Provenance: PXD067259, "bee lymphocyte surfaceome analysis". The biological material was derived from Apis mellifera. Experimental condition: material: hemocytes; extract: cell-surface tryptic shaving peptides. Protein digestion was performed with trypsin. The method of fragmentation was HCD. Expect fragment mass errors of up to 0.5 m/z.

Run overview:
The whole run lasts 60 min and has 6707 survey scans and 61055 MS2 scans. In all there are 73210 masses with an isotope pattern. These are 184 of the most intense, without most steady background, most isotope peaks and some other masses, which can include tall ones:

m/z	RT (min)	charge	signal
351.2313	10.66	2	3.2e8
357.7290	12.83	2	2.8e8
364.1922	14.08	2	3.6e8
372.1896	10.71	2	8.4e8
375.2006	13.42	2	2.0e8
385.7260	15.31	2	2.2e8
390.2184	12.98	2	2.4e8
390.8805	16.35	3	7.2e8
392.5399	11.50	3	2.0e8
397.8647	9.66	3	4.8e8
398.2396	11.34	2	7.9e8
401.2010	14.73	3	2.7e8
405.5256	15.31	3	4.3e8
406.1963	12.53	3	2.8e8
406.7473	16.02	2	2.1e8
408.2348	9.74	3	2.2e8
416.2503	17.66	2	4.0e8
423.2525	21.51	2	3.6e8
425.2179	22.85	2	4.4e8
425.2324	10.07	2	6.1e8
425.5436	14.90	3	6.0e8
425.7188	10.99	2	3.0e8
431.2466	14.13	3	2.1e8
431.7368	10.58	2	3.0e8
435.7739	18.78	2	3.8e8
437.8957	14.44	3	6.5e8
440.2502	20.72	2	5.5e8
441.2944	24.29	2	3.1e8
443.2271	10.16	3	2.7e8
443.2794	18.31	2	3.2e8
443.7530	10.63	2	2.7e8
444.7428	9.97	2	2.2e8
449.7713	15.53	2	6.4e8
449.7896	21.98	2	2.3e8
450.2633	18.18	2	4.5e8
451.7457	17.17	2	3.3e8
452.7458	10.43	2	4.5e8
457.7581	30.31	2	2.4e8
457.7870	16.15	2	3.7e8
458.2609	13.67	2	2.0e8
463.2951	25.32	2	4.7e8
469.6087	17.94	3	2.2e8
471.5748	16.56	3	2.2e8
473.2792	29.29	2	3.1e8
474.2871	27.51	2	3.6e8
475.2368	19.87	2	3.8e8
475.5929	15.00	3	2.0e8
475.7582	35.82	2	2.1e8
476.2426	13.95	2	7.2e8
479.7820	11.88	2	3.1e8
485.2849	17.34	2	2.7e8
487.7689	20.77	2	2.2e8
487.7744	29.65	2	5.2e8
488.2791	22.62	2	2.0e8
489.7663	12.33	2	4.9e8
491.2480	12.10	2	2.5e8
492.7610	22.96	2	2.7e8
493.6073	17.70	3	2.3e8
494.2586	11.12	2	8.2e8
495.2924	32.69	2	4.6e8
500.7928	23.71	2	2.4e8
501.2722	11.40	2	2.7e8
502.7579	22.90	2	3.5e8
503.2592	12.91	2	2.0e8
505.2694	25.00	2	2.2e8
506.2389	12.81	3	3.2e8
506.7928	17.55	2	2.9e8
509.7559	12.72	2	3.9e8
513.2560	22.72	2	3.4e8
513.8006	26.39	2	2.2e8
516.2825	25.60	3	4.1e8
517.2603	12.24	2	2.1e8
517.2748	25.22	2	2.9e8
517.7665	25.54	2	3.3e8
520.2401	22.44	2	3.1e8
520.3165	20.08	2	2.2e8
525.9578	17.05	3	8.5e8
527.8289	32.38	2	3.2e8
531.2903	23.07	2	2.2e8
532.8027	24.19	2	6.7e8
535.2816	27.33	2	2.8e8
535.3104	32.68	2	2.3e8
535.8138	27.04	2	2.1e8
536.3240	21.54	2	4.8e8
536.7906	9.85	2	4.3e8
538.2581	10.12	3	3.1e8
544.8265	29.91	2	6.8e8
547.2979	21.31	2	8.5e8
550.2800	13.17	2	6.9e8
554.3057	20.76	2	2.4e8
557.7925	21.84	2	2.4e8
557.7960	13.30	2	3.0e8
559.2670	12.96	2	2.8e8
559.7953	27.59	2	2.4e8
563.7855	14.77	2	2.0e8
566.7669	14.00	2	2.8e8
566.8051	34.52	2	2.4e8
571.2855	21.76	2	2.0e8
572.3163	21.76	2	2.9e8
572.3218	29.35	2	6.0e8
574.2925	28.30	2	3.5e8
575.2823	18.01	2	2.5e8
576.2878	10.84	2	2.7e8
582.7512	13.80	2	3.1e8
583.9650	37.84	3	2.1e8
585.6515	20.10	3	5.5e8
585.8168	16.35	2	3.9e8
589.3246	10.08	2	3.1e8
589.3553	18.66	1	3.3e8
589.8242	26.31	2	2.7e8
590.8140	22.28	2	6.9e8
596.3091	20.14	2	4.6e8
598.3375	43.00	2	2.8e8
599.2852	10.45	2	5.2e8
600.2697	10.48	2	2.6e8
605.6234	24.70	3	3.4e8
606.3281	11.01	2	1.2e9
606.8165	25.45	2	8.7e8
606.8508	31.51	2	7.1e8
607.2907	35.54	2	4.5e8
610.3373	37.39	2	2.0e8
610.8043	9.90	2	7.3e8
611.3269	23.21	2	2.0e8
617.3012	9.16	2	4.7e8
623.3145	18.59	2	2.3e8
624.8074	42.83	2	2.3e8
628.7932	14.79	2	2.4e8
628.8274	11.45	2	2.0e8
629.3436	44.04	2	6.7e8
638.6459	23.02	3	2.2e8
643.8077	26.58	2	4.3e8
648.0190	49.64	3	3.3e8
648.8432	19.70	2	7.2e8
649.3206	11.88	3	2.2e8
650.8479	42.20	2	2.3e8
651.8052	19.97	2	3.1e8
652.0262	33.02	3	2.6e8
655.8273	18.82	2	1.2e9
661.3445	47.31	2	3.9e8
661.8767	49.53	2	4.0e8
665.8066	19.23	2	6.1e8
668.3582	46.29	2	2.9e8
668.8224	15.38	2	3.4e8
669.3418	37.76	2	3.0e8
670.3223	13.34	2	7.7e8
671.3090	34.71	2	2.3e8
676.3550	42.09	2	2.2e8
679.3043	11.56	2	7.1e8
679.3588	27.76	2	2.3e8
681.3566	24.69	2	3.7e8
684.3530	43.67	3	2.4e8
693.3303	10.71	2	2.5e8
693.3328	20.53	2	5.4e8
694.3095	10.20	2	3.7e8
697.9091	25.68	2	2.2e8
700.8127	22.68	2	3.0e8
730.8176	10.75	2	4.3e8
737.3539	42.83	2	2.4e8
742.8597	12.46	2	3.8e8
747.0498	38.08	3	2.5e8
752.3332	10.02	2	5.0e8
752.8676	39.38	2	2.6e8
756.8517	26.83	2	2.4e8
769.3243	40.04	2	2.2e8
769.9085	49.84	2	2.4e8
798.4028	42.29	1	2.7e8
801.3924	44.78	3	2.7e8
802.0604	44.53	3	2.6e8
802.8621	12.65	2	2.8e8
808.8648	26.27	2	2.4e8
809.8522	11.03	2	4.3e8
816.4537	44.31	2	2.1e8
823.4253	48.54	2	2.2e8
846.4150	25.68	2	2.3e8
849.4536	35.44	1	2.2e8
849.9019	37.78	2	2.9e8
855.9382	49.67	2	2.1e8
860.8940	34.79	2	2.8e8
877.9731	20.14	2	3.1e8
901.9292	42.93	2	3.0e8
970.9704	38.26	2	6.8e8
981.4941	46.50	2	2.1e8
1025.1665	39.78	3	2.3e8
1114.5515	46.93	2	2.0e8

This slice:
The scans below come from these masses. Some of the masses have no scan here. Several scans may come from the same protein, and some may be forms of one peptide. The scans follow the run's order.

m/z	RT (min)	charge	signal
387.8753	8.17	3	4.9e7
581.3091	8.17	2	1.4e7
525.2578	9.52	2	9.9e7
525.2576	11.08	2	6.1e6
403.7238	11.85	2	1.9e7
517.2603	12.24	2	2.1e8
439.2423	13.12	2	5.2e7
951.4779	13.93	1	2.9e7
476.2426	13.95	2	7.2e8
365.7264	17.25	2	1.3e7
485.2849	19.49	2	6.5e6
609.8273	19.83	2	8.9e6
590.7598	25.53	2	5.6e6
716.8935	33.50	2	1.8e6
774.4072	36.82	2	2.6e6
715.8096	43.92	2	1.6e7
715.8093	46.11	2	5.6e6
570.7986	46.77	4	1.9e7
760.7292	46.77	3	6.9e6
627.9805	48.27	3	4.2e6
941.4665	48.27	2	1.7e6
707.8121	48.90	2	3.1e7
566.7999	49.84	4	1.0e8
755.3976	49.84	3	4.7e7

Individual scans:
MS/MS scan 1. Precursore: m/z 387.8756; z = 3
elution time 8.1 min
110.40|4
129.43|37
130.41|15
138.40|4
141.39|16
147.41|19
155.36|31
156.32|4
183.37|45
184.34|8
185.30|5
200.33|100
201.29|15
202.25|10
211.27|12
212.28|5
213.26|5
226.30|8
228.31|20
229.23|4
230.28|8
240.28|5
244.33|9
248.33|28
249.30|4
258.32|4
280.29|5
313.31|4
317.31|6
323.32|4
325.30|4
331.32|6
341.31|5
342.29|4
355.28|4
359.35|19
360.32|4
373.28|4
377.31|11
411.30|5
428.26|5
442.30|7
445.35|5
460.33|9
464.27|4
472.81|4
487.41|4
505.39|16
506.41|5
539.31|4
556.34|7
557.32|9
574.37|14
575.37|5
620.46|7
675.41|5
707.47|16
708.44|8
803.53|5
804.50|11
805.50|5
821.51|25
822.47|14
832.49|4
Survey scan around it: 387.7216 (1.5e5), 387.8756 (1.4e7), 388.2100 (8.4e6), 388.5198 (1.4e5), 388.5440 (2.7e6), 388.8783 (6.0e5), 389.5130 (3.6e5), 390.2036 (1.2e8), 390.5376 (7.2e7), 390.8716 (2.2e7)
Peptide candidates: {"ININSDKETK": "high"}
From: Hexamerin 70c (Hex70c, A0A8U1C2Y4)
Fragment assignments:
200.33 a2
248.33 y2
821.51 y7
228.31 b2
359.35 y3-18
707.47 y6
505.39 y4
822.47 y7 13C
211.27 b2-17
377.31 y3
804.50 y7-17
230.28 y2-18
708.44 y6 13C
620.46 y5
341.31 b3
803.53 y7-18
506.41 y4 13C
411.30 y7^2
805.50 y7-17 13C
323.32 b3-18
313.31 a3
487.41 y4-18

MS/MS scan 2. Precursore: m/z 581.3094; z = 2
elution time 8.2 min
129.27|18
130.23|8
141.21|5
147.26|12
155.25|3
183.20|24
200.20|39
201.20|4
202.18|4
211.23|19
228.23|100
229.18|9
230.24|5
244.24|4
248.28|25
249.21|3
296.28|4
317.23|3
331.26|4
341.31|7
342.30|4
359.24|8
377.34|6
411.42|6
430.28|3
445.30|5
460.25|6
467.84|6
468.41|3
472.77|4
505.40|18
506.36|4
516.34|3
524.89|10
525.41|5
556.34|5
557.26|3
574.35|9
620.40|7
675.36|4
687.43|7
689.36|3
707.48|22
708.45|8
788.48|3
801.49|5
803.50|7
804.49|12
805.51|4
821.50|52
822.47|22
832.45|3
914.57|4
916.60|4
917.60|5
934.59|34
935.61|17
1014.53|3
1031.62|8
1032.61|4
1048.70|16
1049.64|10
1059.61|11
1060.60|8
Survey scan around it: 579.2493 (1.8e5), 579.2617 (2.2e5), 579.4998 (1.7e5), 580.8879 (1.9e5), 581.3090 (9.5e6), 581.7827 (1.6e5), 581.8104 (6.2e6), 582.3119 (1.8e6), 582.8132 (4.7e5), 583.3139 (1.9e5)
Same neutral mass as scan 1, in a different charge state and at about the same time. Recurring here: scan 1's b3, y2, y3, y4, y5, y6, y7 and y7^2.
Peptide candidates: {"ININSDKETK": "high"}
From: Hexamerin 70c (Hex70c, A0A8U1C2Y4)
Fragment assignments:
228.23 b2
821.50 y7
200.20 a2
934.59 y8
248.28 y2
707.48 y6
822.47 y7 13C
211.23 b2-17
505.40 y4
129.27 y1-18
935.61 y8 13C
1048.70 y9
147.26 y1
804.49 y7-17
1049.64 y9 13C
524.89 y9^2
708.45 y6 13C
1031.62 y9-17
359.24 y3-18
620.40 y5
341.31 b3
803.50 y7-18
411.42 y7^2
377.34 y3
467.84 y8^2
917.60 y8-17
525.41 b5-17
506.36 y4 13C
805.51 y7-17 13C
914.57 b8
916.60 y8-18
1032.61 y9-17 13C
689.36 y6-18

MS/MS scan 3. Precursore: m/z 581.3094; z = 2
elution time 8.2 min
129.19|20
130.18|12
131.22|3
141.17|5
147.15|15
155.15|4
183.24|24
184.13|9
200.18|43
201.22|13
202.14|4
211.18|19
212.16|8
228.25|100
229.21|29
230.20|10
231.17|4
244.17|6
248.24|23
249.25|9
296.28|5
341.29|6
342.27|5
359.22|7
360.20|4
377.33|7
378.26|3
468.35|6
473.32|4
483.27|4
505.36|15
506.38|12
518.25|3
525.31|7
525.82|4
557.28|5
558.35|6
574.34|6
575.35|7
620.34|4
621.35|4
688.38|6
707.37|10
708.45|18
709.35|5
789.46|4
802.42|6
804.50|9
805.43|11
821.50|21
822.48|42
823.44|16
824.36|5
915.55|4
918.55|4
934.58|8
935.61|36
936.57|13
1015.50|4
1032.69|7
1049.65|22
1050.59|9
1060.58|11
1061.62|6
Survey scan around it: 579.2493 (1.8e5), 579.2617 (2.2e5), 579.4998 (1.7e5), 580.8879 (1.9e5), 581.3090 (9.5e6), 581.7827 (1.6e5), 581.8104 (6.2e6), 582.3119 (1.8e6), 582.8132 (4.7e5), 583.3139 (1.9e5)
Same precursor as scan 2 and at about the same time. The peaks in common include that scan's y1, y2, y3, y4, y5, y6, y7 and y8.
Peptide candidates: {"ININSDKETK": "high"}
From: Hexamerin 70c (Hex70c, A0A8U1C2Y4)
Fragment assignments:
228.25 b2
200.18 a2
248.24 y2
821.50 y7
129.19 y1-18
211.18 b2-17
505.36 y4
147.15 y1
707.37 y6
804.50 y7-17
934.58 y8
359.22 y3-18
377.33 y3
525.31 b5-17
341.29 b3
620.34 y5
1015.50 b9

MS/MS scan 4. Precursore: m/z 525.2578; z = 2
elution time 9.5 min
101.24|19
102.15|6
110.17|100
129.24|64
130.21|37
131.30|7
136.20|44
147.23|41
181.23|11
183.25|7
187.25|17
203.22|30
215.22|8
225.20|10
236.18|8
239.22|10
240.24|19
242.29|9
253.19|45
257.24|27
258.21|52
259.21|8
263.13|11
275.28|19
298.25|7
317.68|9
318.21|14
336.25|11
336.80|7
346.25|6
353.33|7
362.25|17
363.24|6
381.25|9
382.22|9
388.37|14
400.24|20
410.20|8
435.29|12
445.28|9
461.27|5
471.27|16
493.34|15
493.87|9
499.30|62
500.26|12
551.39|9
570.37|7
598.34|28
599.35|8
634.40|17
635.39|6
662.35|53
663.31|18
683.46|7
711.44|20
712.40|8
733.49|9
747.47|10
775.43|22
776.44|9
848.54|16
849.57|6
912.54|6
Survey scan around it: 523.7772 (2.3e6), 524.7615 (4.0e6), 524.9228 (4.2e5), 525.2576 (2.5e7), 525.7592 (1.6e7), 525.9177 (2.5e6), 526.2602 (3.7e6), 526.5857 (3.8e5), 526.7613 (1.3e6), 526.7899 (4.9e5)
Peptide candidates: {"HDM[Oxidation]VYLQK": "high"}
From: Hexamerin 70c (Hex70c, A0A8U1C2Y4)
Fragment assignments:
129.24 y1-18
499.30 b4
662.35 b5
258.21 y2-17
253.19 b2
136.20 immonium Y
147.23 y1
257.24 y2-18
775.43 b6
400.24 b3
275.28 y2
663.31 b5 13C
634.40 a5
471.27 a4
388.37 y3
500.26 b4 13C
747.47 a6
225.20 a2
551.39 y4
382.22 b3-18
776.44 b6 13C
912.54 y7

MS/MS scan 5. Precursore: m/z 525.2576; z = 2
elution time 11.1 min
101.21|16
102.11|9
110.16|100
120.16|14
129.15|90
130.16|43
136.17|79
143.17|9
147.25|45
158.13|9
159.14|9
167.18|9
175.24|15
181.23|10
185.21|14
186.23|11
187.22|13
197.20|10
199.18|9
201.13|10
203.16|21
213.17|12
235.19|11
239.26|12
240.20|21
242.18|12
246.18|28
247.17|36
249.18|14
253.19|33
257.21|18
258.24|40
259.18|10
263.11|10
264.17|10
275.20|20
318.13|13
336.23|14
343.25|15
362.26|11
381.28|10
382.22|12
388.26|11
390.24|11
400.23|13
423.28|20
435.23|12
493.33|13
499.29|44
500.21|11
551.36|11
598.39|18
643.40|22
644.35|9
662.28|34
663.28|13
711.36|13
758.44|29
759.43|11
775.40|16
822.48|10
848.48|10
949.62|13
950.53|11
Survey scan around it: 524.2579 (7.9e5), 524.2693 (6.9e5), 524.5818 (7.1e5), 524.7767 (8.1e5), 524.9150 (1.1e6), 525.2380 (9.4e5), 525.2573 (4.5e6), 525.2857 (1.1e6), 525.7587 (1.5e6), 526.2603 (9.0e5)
Same precursor as scan 4, but 2 min later. Recurring here: scan 4's b3, b4, b5, b6, y1, y2, y3 and y4.
Peptide candidates: {"HDM[Oxidation]VYLQK": "high"}
From: Hexamerin 70c (Hex70c, A0A8U1C2Y4)
Fragment assignments:
129.15 y1-18
136.17 immonium Y
147.25 y1
499.29 b4
258.24 y2-17
662.28 b5
253.19 b2
275.20 y2
257.21 y2-18
775.40 b6
663.28 b5 13C
400.23 b3
382.22 b3-18
235.19 b2-18
500.21 b4 13C
388.26 y3
551.36 y4

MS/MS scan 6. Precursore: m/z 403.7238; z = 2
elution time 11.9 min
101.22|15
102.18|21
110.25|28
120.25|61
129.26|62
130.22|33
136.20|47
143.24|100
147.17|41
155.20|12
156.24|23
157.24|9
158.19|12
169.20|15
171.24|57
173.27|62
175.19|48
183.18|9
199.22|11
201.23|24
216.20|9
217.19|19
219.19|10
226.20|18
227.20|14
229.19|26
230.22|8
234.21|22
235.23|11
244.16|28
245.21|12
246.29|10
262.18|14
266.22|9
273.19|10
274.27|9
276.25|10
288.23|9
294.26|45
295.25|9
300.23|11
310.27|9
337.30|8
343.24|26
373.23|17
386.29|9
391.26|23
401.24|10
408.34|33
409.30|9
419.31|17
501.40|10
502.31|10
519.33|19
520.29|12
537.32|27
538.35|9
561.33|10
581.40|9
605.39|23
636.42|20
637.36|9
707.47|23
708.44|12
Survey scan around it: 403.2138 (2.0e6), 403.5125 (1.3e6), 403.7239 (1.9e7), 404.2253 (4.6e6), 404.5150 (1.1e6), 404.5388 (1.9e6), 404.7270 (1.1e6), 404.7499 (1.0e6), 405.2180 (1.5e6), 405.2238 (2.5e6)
Peptide candidates: {"VAVENFK": "high"}
From: Hexamerin 70c (Hex70c, A0A8U1C2Y4)
Fragment assignments:
143.24 a2
129.26 y1-18
120.25 immonium F
171.24 b2
294.26 y2
147.17 y1
408.34 y3
537.32 y4
391.26 y3-17
707.47 y6
636.42 y5
519.33 y4-18
708.44 y6 13C
276.25 y2-18
409.30 y3 13C
637.36 y5 13C
538.35 y4 13C

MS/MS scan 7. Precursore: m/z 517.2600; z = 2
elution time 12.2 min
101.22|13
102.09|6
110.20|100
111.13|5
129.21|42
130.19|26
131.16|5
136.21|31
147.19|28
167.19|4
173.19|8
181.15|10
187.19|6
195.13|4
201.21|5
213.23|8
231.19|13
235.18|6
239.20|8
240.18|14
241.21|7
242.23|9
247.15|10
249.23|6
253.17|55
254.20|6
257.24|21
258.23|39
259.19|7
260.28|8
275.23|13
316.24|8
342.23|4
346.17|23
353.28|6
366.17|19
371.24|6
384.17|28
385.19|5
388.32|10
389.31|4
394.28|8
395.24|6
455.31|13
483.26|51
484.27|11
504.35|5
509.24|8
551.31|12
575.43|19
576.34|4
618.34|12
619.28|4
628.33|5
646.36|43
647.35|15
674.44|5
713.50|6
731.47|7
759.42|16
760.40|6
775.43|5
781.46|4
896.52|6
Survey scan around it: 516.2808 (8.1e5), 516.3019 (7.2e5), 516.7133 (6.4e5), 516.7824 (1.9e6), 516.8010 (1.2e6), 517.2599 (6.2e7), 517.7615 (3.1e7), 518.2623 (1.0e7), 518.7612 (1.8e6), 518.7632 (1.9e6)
Compared with scan 5, this peptide measures about 16.00 Da lighter. Shared peaks include scan 5's b2, y1, y2, y3 and y4. Shifted by that mass: that scan's b3 to 384.17, b4 to 483.26, b5 to 646.36, b6 to 759.42.
Peptide candidates: {"HDMVYLQK": "high"}
From: Hexamerin 70c (Hex70c, A0A8U1C2Y4)
Fragment assignments:
253.17 b2
483.26 b4
646.36 b5
129.21 y1-18
258.23 y2-17
136.21 immonium Y
147.19 y1
384.17 b3
257.24 y2-18
366.17 b3-18
759.42 b6
647.35 b5 13C
455.31 a4
275.23 y2
618.34 a5
551.31 y4
484.27 b4 13C
388.32 y3
242.23 b4^2
731.47 a6
235.18 b2-18
896.52 y7
760.40 b6 13C
628.33 b5-18
385.19 b3 13C
781.46 y6

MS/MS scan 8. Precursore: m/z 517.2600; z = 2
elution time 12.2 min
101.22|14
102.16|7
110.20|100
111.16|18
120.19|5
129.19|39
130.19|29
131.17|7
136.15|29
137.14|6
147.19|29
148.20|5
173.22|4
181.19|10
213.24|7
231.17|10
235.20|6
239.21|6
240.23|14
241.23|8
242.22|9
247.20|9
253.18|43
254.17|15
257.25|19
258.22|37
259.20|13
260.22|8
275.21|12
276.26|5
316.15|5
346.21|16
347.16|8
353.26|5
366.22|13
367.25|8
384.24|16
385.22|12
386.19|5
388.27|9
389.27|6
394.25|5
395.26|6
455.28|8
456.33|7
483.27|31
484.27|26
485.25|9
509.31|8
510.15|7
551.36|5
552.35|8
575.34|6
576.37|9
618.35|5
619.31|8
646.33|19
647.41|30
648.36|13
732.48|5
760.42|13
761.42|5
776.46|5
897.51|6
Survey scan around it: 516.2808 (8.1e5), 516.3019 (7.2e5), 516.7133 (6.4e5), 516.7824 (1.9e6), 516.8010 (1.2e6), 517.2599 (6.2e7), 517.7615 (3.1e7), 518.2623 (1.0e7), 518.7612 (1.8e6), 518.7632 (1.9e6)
Same precursor as scan 7 and at about the same time. The peaks in common include scan 7's b3, b4, b4^2, b5, y1, y2, y3 and y4.
Peptide candidates: {"HDMVYLQK": "high"}
From: Hexamerin 70c (Hex70c, A0A8U1C2Y4)
Fragment assignments:
253.18 b2
129.19 y1-18
258.22 y2-17
483.27 b4
147.19 y1
136.15 immonium Y
257.25 y2-18
646.33 b5
384.24 b3
366.22 b3-18
275.21 y2
388.27 y3
242.22 b4^2
455.28 a4
235.20 b2-18
551.36 y4
618.35 a5

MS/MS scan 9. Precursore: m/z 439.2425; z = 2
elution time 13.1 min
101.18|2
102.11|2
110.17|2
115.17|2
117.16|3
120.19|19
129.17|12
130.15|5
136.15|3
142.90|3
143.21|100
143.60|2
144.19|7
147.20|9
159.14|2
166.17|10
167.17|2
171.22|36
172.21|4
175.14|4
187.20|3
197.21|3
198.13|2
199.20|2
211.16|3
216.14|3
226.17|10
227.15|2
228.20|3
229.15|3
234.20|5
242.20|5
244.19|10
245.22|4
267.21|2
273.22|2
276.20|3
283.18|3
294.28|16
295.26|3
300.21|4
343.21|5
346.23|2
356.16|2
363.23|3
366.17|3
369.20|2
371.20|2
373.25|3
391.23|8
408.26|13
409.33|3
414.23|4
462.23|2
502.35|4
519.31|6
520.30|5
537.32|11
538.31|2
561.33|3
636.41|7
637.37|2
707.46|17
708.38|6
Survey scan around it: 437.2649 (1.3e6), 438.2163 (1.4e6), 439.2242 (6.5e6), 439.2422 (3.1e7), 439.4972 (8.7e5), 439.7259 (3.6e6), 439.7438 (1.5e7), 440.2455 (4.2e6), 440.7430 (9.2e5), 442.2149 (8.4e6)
Compared with scan 6, the neutral mass is about 71.04 Da heavier. The peaks in common include scan 6's y1, y2, y3, y4, y5 and y6. Moved by the same mass: scan 6's b2 to 242.20 (b3 here).
Peptide candidates: {"AVAVENFK": "high"}
From: Hexamerin 70c (Hex70c, A0A8U1C2Y4)
Fragment assignments:
143.21 a2
171.22 b2
120.19 immonium F
707.46 y6
294.28 y2
408.26 y3
129.17 y1-18
537.32 y4
147.20 y1
391.23 y3-17
636.41 y5
519.31 y4-18
708.38 y6 13C
242.20 b3
409.33 y3 13C
276.20 y2-18
637.37 y5 13C
538.31 y4 13C

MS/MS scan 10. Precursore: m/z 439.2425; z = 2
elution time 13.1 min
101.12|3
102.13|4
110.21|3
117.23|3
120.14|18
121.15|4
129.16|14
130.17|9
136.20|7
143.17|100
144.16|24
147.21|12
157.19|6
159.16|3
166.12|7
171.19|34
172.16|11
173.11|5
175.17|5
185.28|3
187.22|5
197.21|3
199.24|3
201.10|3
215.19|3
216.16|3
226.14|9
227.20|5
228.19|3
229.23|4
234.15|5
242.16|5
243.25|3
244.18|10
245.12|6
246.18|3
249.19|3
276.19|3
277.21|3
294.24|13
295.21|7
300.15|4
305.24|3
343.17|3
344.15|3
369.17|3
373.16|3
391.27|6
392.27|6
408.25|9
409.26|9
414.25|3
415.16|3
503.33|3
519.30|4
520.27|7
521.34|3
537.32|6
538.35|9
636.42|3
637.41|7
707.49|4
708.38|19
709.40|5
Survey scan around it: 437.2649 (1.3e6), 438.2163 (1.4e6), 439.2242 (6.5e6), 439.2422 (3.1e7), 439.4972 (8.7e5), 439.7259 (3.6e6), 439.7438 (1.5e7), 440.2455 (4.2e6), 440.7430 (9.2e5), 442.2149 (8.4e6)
Same precursor as scan 9 and at about the same time. Recurring here: that scan's b2, b3, y1, y2, y3, y4, y5 and y6.
Peptide candidates: {"AVAVENFK": "high"}
From: Hexamerin 70c (Hex70c, A0A8U1C2Y4)
Fragment assignments:
143.17 a2
171.19 b2
120.14 immonium F
129.16 y1-18
294.24 y2
147.21 y1
408.25 y3
520.27 y4-17
391.27 y3-17
537.32 y4
242.16 b3
519.30 y4-18
707.49 y6
636.42 y5
521.34 y4-17 13C
277.21 y2-17
276.19 y2-18

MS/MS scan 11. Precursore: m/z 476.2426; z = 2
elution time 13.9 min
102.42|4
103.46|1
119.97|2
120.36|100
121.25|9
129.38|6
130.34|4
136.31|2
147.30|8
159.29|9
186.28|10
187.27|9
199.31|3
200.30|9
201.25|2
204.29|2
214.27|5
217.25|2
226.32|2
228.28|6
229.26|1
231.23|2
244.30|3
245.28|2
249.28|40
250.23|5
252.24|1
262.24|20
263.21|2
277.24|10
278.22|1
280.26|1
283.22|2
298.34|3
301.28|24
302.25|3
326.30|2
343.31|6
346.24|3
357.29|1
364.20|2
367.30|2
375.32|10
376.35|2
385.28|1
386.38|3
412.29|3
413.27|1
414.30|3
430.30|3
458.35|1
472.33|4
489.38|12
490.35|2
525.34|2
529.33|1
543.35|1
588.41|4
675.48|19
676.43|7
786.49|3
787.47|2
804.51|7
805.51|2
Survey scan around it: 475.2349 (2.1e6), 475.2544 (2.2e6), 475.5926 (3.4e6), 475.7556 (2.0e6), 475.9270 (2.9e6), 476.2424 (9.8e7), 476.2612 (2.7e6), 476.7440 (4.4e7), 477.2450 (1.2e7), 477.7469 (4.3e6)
Peptide candidates: {"FESVNIDK": "high"}
From: Hexamerin 70c (Hex70c, A0A8U1C2Y4)
Fragment assignments:
249.28 a2
262.24 y2
675.48 y6
489.38 y4
375.32 y3
277.24 b2
147.30 y1
804.51 y7
676.43 y6 13C
588.41 y5
472.33 y4-17
786.49 y7-18
244.30 y2-18
346.24 b3-18
490.35 y4 13C
805.51 b7
376.35 y3 13C

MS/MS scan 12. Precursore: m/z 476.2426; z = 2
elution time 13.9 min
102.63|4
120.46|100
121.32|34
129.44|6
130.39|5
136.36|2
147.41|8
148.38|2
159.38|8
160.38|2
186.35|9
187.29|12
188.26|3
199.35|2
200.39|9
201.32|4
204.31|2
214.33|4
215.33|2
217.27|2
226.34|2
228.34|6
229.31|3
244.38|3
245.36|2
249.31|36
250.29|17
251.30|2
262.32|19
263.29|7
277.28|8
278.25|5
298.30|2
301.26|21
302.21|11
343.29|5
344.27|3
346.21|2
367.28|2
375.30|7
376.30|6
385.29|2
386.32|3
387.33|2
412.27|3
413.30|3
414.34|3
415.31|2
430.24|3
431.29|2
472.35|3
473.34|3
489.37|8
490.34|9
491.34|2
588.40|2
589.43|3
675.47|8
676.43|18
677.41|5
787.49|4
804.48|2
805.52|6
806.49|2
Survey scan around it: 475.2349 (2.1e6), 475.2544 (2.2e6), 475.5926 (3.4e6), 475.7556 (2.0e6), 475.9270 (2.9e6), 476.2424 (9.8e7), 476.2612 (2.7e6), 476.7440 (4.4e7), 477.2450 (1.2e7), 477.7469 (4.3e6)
The same precursor as scan 11 and at about the same time. The peaks in common include scan 11's b2, b7, y1, y2, y3, y4 and y6.
Peptide candidates: {"FESVNIDK": "high"}
From: Hexamerin 70c (Hex70c, A0A8U1C2Y4)
Fragment assignments:
249.31 a2
262.32 y2
489.37 y4
147.41 y1
277.28 b2
675.47 y6
375.30 y3
805.52 b7
472.35 y4-17
346.21 b3-18
806.49 b7 13C

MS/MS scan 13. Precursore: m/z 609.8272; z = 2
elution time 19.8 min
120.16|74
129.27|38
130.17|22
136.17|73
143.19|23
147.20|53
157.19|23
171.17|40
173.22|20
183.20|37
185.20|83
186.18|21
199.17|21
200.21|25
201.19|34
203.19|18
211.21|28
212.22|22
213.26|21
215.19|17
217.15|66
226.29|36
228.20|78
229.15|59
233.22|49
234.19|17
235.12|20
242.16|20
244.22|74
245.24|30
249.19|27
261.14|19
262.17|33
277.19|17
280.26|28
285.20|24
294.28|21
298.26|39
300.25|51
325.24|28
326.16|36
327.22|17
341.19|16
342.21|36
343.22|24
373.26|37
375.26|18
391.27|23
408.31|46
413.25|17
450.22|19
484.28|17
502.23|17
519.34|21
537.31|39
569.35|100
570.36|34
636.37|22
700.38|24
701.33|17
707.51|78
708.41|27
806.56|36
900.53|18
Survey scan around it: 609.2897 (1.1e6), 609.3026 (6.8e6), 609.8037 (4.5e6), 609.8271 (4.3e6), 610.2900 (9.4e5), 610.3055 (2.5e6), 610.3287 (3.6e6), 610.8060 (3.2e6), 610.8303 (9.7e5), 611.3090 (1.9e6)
Against scan 9, the neutral mass is about 341.17 Da heavier. Recurring here: scan 9's y1, y2, y3, y4, y5 and y6.
Peptide candidates: {"INNAVAVENFK": "high"}
From: Hexamerin 70c (Hex70c, A0A8U1C2Y4)
Fragment assignments:
228.20 b2
707.51 y6
120.16 immonium F
147.20 y1
408.31 y3
537.31 y4
129.27 y1-18
342.21 b3
806.56 y7
325.24 b3-17
211.21 b2-17
708.41 y6 13C
200.21 a2
391.27 y3-17
636.37 y5
294.28 y2
519.34 y4-18
413.25 b4
277.19 y2-17

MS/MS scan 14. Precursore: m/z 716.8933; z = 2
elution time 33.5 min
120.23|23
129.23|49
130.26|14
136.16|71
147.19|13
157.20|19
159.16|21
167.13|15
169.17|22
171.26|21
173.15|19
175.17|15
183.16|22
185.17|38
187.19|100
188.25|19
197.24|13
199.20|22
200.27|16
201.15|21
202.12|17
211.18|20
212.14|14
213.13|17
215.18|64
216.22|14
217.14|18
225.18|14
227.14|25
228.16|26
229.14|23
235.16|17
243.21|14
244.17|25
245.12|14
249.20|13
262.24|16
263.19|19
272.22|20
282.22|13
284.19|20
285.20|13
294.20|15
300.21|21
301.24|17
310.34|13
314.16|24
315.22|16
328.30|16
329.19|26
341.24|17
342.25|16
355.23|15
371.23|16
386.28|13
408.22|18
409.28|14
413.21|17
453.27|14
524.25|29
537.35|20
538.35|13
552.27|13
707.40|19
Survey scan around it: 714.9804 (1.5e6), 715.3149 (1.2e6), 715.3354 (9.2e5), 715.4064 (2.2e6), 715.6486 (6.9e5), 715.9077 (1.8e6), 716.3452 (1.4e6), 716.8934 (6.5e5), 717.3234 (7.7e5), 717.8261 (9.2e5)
Against scan 13, this peptide measures about 214.13 Da heavier. The peaks in common include that scan's y1, y2, y3, y4 and y6.
Peptide candidates: {"TLINNAVAVENFK": "high"}
From: Hexamerin 70c (Hex70c, A0A8U1C2Y4)
Fragment assignments:
187.19 a2
215.18 b2
129.23 y1-18
120.23 immonium F
300.21 a3
537.35 y4
707.40 y6
408.22 y3
328.30 b3
294.20 y2
147.19 y1

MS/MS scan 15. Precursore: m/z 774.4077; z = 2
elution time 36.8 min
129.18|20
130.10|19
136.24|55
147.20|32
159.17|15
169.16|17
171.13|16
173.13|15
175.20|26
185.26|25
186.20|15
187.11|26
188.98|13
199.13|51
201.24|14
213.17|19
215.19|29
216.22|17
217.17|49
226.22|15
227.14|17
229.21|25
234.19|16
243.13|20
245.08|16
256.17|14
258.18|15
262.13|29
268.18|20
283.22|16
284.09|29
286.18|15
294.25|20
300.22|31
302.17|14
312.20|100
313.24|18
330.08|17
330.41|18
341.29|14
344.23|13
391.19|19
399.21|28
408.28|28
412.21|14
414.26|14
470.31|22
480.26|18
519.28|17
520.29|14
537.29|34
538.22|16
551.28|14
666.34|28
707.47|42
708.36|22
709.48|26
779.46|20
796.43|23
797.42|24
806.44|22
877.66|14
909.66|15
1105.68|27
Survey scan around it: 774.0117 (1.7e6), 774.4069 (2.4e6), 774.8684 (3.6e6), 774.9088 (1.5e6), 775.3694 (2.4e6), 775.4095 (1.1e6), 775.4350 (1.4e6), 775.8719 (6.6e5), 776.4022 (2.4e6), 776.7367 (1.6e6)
Against scan 14, this peptide measures about 115.03 Da heavier. The peaks in common include that scan's y1, y2, y3, y4 and y6.
Peptide candidates: {"DTLINNAVAVENFK": "high"}
From: Hexamerin 70c (Hex70c, A0A8U1C2Y4)
Fragment assignments:
312.20 b3-18
199.13 b2-18
217.17 b2
707.47 y6
537.29 y4
147.20 y1
408.28 y3
1105.68 y10
708.36 y6 13C
806.44 y7
129.18 y1-18
294.25 y2
538.22 y4 13C
302.17 a3
877.66 y8

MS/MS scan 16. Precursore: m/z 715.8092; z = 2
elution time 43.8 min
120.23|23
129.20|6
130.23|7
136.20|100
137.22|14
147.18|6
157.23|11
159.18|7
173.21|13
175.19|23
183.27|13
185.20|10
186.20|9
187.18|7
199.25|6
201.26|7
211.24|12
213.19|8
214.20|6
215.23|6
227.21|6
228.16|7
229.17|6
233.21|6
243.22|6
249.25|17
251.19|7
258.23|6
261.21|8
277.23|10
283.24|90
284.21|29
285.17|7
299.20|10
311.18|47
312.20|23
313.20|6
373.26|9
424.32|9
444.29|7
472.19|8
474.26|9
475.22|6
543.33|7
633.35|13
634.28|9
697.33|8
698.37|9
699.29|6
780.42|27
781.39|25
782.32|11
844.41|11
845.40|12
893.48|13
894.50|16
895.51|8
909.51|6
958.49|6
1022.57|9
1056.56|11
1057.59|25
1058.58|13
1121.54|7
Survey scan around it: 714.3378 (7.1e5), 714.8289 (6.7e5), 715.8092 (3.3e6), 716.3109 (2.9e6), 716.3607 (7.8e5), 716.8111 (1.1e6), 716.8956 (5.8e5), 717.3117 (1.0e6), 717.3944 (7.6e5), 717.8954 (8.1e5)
Peptide candidates: {"YFYLFM[Oxidation]EMDR": "medium", "YFYLFMEM[Oxidation]DR": "very low"}
The peaks do not settle the modification site.
From: Hexamerin 70c (Hex70c, A0A8U1C2Y4)
Fragment assignments, taking the likeliest candidate:
283.24 a2
311.18 b2
175.19 y1
120.23 immonium F
844.41 y6
157.23 y1-18
474.26 b3
697.33 y5

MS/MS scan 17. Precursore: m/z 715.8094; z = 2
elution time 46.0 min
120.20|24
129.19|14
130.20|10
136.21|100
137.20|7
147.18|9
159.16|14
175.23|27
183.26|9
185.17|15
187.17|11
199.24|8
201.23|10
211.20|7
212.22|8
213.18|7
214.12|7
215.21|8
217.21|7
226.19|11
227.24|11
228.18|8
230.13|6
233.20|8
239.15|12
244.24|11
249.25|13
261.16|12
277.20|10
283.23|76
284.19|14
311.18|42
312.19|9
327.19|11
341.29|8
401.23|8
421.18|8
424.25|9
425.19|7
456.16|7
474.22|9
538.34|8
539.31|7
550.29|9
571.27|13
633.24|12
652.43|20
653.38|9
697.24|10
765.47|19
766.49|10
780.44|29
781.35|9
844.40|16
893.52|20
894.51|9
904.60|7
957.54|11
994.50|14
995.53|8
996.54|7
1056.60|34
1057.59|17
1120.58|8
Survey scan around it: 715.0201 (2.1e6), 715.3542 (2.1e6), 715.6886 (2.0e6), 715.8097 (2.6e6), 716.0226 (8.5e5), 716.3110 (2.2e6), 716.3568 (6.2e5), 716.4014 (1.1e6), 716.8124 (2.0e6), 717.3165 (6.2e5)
Peptide candidates: {"YFYLFM[Oxidation]EMDR": "high"}
From: Hexamerin 70c (Hex70c, A0A8U1C2Y4)
Fragment assignments:
283.23 a2
311.18 b2
175.23 y1
120.20 immonium F
844.40 y6
957.54 y7
697.24 y5
474.22 b3
550.29 y4
1120.58 y8
421.18 y3
456.16 b3-18

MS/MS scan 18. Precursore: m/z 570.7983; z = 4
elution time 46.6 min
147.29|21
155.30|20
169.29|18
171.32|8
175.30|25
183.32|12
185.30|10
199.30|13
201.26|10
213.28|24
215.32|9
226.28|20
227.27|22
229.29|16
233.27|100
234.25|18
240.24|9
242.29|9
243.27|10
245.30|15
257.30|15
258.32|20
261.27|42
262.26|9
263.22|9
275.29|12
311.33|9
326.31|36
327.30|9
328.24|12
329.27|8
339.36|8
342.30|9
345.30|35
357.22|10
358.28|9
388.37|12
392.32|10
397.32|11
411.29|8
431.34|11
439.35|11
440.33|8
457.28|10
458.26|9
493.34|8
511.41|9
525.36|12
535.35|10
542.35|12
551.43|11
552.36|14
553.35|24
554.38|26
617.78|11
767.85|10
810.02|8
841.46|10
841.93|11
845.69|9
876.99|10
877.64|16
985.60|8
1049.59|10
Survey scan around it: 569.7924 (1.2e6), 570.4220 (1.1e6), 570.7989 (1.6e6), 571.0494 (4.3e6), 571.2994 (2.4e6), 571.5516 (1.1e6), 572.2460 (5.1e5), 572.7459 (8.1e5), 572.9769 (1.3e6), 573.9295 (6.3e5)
Compared with scan 4, the neutral mass is about 1230.66 Da heavier. The peaks in common include that scan's y1, y2, y3 and y4.
Peptide candidates: {"IFLGPAFDEIKHDM[Oxidation]VYLQK": "high"}
From: Hexamerin 70c (Hex70c, A0A8U1C2Y4)
Fragment assignments:
233.27 a2
261.27 b2
147.29 y1
257.30 y2-18
552.36 b10^2
275.29 y2
388.37 y3
551.43 y4
767.85 y12^2
243.27 b2-18
841.46 y13^2
1049.59 y8
876.99 y14^2

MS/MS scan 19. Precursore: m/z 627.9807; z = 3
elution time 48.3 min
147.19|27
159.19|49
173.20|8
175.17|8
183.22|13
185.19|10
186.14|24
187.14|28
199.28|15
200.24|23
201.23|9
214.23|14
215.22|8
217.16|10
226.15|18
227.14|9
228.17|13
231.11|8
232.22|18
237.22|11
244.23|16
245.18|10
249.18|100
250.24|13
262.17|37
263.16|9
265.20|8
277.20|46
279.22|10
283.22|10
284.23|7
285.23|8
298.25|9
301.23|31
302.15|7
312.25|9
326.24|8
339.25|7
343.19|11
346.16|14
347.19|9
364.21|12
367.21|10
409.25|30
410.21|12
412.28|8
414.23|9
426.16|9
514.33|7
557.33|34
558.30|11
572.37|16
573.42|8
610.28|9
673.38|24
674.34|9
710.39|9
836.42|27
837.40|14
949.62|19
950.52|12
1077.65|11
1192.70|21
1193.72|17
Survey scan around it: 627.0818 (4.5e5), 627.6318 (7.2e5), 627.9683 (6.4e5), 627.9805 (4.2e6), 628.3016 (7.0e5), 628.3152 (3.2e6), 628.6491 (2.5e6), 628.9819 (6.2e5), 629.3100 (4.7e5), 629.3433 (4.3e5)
Relative to scan 11, this peptide measures about 930.45 Da heavier. Recurring here: scan 11's b2, y1 and y2.
Peptide candidates: {"FESVNIDKLYTYFDK": "high"}
From: Hexamerin 70c (Hex70c, A0A8U1C2Y4)
Fragment assignments:
249.18 a2
277.20 b2
262.17 y2
409.25 y3
147.19 y1
836.42 y6
673.38 y5
1192.70 y9
949.62 y7
1193.72 y9 13C
572.37 y4
244.23 y2-18
837.40 y6 13C
346.16 b3-18
950.52 y7 13C
364.21 b3
1077.65 y8
710.39 y11^2
674.34 y5 13C
573.42 y4 13C

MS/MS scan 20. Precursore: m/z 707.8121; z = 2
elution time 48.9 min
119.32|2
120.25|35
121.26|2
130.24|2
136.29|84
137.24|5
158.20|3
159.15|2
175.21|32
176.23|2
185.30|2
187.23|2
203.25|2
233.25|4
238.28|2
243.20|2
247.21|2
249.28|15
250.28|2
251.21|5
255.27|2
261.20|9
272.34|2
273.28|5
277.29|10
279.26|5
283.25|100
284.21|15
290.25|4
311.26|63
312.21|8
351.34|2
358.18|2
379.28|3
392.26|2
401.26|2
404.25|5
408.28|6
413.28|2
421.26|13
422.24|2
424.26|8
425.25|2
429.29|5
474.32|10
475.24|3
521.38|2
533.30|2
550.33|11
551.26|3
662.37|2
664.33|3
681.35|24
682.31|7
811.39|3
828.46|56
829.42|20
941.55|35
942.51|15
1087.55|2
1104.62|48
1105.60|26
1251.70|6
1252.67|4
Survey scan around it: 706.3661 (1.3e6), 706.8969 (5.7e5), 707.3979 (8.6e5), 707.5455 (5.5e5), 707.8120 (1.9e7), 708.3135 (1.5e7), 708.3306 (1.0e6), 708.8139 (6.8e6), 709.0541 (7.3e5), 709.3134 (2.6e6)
Relative to scan 17, the neutral mass is about 15.99 Da lighter. Recurring here: scan 17's b2, b3, y1, y3 and y4. Shifted by that mass: scan 17's y5 to 681.35, y6 to 828.46, y7 to 941.55, y8 to 1104.62.
Peptide candidates: {"YFYLFMEMDR": "high"}
From: Hexamerin 70c (Hex70c, A0A8U1C2Y4)
Fragment assignments:
283.25 a2
311.26 b2
828.46 y6
1104.62 y8
941.55 y7
120.25 immonium F
175.21 y1
1105.60 y8 13C
681.35 y5
829.42 y6 13C
942.51 y7 13C
421.26 y3
550.33 y4
474.32 b3
682.31 y5 13C
1251.70 y9
273.28 y2-17
404.25 y3-17
1252.67 y9 13C
290.25 y2
158.20 y1-17
664.33 y5-17
475.24 b3 13C
551.26 y4 13C
811.39 y6-17
533.30 y4-17
272.34 y2-18
422.24 y3 13C

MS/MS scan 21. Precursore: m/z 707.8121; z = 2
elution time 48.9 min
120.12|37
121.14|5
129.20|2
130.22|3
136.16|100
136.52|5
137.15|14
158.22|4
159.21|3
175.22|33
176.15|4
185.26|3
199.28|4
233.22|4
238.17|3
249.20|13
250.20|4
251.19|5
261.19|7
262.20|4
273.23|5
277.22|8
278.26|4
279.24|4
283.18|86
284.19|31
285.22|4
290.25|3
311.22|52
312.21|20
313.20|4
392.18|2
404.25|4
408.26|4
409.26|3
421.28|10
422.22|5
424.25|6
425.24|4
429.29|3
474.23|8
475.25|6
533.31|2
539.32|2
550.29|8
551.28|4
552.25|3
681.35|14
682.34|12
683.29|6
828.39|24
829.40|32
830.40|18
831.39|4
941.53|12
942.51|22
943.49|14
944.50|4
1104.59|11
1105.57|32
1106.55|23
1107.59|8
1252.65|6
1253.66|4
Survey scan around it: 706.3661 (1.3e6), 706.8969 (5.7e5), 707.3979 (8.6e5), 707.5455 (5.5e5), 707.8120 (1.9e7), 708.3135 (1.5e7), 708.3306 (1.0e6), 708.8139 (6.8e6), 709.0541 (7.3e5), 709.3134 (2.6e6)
Same precursor as scan 20 and at about the same time. Recurring here: scan 20's y1, y2, y3, y4, y5, y6, y7 and y8.
Peptide candidates: {"YFYLFMEMDR": "high"}
From: Hexamerin 70c (Hex70c, A0A8U1C2Y4)
Fragment assignments:
283.18 a2
311.22 b2
120.12 immonium F
175.22 y1
828.39 y6
681.35 y5
941.53 y7
1104.59 y8
421.28 y3
550.29 y4
474.23 b3
273.23 y2-17
404.25 y3-17
158.22 y1-17
290.25 y2
533.31 y4-17

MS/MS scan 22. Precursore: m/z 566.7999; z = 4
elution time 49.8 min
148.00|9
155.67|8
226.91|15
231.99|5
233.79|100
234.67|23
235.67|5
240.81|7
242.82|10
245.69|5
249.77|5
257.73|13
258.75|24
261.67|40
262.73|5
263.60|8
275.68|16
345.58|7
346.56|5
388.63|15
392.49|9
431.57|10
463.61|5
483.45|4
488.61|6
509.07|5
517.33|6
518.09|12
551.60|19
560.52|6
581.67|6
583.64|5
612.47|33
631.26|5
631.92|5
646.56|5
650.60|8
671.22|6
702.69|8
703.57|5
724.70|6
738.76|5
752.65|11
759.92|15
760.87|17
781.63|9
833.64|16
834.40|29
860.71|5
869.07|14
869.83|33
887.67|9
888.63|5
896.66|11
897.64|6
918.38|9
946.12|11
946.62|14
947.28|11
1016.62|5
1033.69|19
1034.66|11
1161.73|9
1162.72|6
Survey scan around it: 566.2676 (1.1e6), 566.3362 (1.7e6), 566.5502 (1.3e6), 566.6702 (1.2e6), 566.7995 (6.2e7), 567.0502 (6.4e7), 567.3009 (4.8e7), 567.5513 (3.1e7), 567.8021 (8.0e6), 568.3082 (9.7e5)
Relative to scan 18, this peptide measures about 15.99 Da lighter. Recurring here: that scan's y3 and y4. Moved by the same mass, divided by the ion's charge: that scan's y8 to 1033.69, y12^2 to 759.92, y14^2 to 869.07.
Peptide candidates: {"IFLGPAFDEIKHDMVYLQK": "high"}
From: Hexamerin 70c (Hex70c, A0A8U1C2Y4)
Fragment assignments:
612.47 y15^3
551.60 y4
1033.69 y8
833.64 y13^2 or a8
759.92 y12^2
388.63 y3
869.07 y14^2
896.66 y7
1034.66 y8 13C
946.12 y16^2
431.57 b4
1161.73 y9
781.63 y6
702.69 y11^2
650.60 y5
1162.72 y9 13C
897.64 y7 13C

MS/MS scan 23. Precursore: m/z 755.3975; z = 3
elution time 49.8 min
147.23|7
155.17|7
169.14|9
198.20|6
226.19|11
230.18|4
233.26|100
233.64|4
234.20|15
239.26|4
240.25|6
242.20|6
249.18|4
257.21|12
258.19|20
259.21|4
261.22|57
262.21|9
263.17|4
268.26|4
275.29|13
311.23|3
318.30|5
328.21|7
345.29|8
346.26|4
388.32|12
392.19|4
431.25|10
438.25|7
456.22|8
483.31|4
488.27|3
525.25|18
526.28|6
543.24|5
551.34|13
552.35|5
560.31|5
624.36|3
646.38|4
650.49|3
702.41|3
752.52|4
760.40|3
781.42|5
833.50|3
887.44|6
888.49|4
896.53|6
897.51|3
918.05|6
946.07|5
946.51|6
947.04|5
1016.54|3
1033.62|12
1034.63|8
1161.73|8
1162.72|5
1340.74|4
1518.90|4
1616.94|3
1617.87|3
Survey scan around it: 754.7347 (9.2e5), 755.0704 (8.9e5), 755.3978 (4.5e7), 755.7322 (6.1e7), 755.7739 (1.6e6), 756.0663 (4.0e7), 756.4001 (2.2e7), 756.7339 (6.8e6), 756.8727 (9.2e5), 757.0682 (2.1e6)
Same neutral mass as scan 22, in a different charge state and at about the same time. Shared peaks include scan 22's y4, y5, y6, y7, y8, y9, y11^2 and y16^2.
Peptide candidates: {"IFLGPAFDEIKHDMVYLQK": "high"}
From: Hexamerin 70c (Hex70c, A0A8U1C2Y4)
Fragment assignments:
233.26 a2
261.22 b2
258.19 y2-17
551.34 y4
275.29 y2
257.21 y2-18
1033.62 y8
388.32 y3
431.25 b4
1161.73 y9
1034.63 y8 13C
147.23 y1
896.53 y7
1162.72 y9 13C
946.07 y16^2
781.42 y6
1518.90 y12
702.41 y11^2
897.51 y7 13C
1016.54 y8-17
650.49 y5

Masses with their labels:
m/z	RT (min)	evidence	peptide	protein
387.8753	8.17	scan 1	ININSDKETK	Hex70c
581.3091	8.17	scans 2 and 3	ININSDKETK	Hex70c
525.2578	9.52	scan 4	HDM[Oxidation]VYLQK	Hex70c
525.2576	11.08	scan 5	HDM[Oxidation]VYLQK	Hex70c
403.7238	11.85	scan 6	VAVENFK	Hex70c
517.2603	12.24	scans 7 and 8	HDMVYLQK	Hex70c
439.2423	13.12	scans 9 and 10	AVAVENFK	Hex70c
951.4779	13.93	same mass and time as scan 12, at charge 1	FESVNIDK	Hex70c
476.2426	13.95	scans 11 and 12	FESVNIDK	Hex70c
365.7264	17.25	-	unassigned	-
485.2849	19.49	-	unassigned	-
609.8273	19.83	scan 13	INNAVAVENFK	Hex70c
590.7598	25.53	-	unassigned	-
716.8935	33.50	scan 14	TLINNAVAVENFK	Hex70c
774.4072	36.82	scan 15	DTLINNAVAVENFK	Hex70c
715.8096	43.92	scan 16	YFYLFM[Oxidation]EMDR (site uncertain)	Hex70c
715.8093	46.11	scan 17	YFYLFM[Oxidation]EMDR	Hex70c
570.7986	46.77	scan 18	IFLGPAFDEIKHDM[Oxidation]VYLQK	Hex70c
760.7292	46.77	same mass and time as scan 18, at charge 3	IFLGPAFDEIKHDM[Oxidation]VYLQK	Hex70c
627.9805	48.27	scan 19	FESVNIDKLYTYFDK	Hex70c
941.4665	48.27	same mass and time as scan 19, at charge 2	FESVNIDKLYTYFDK	Hex70c
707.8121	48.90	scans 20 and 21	YFYLFMEMDR	Hex70c
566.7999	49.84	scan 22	IFLGPAFDEIKHDMVYLQK	Hex70c
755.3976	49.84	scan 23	IFLGPAFDEIKHDMVYLQK	Hex70c

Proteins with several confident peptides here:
- Scans 1, 2, 3, 4, 5, 6, 7, 8, 9, 10, 11, 12, 13, 14, 15, 16, 17, 18, 19, 20, 21, 22 and 23: 11 peptides of Hexamerin 70c (Hex70c, A0A8U1C2Y4). These scans cover residues 453-467, 469-482, 505-514 and 519-547 of its 686 residues.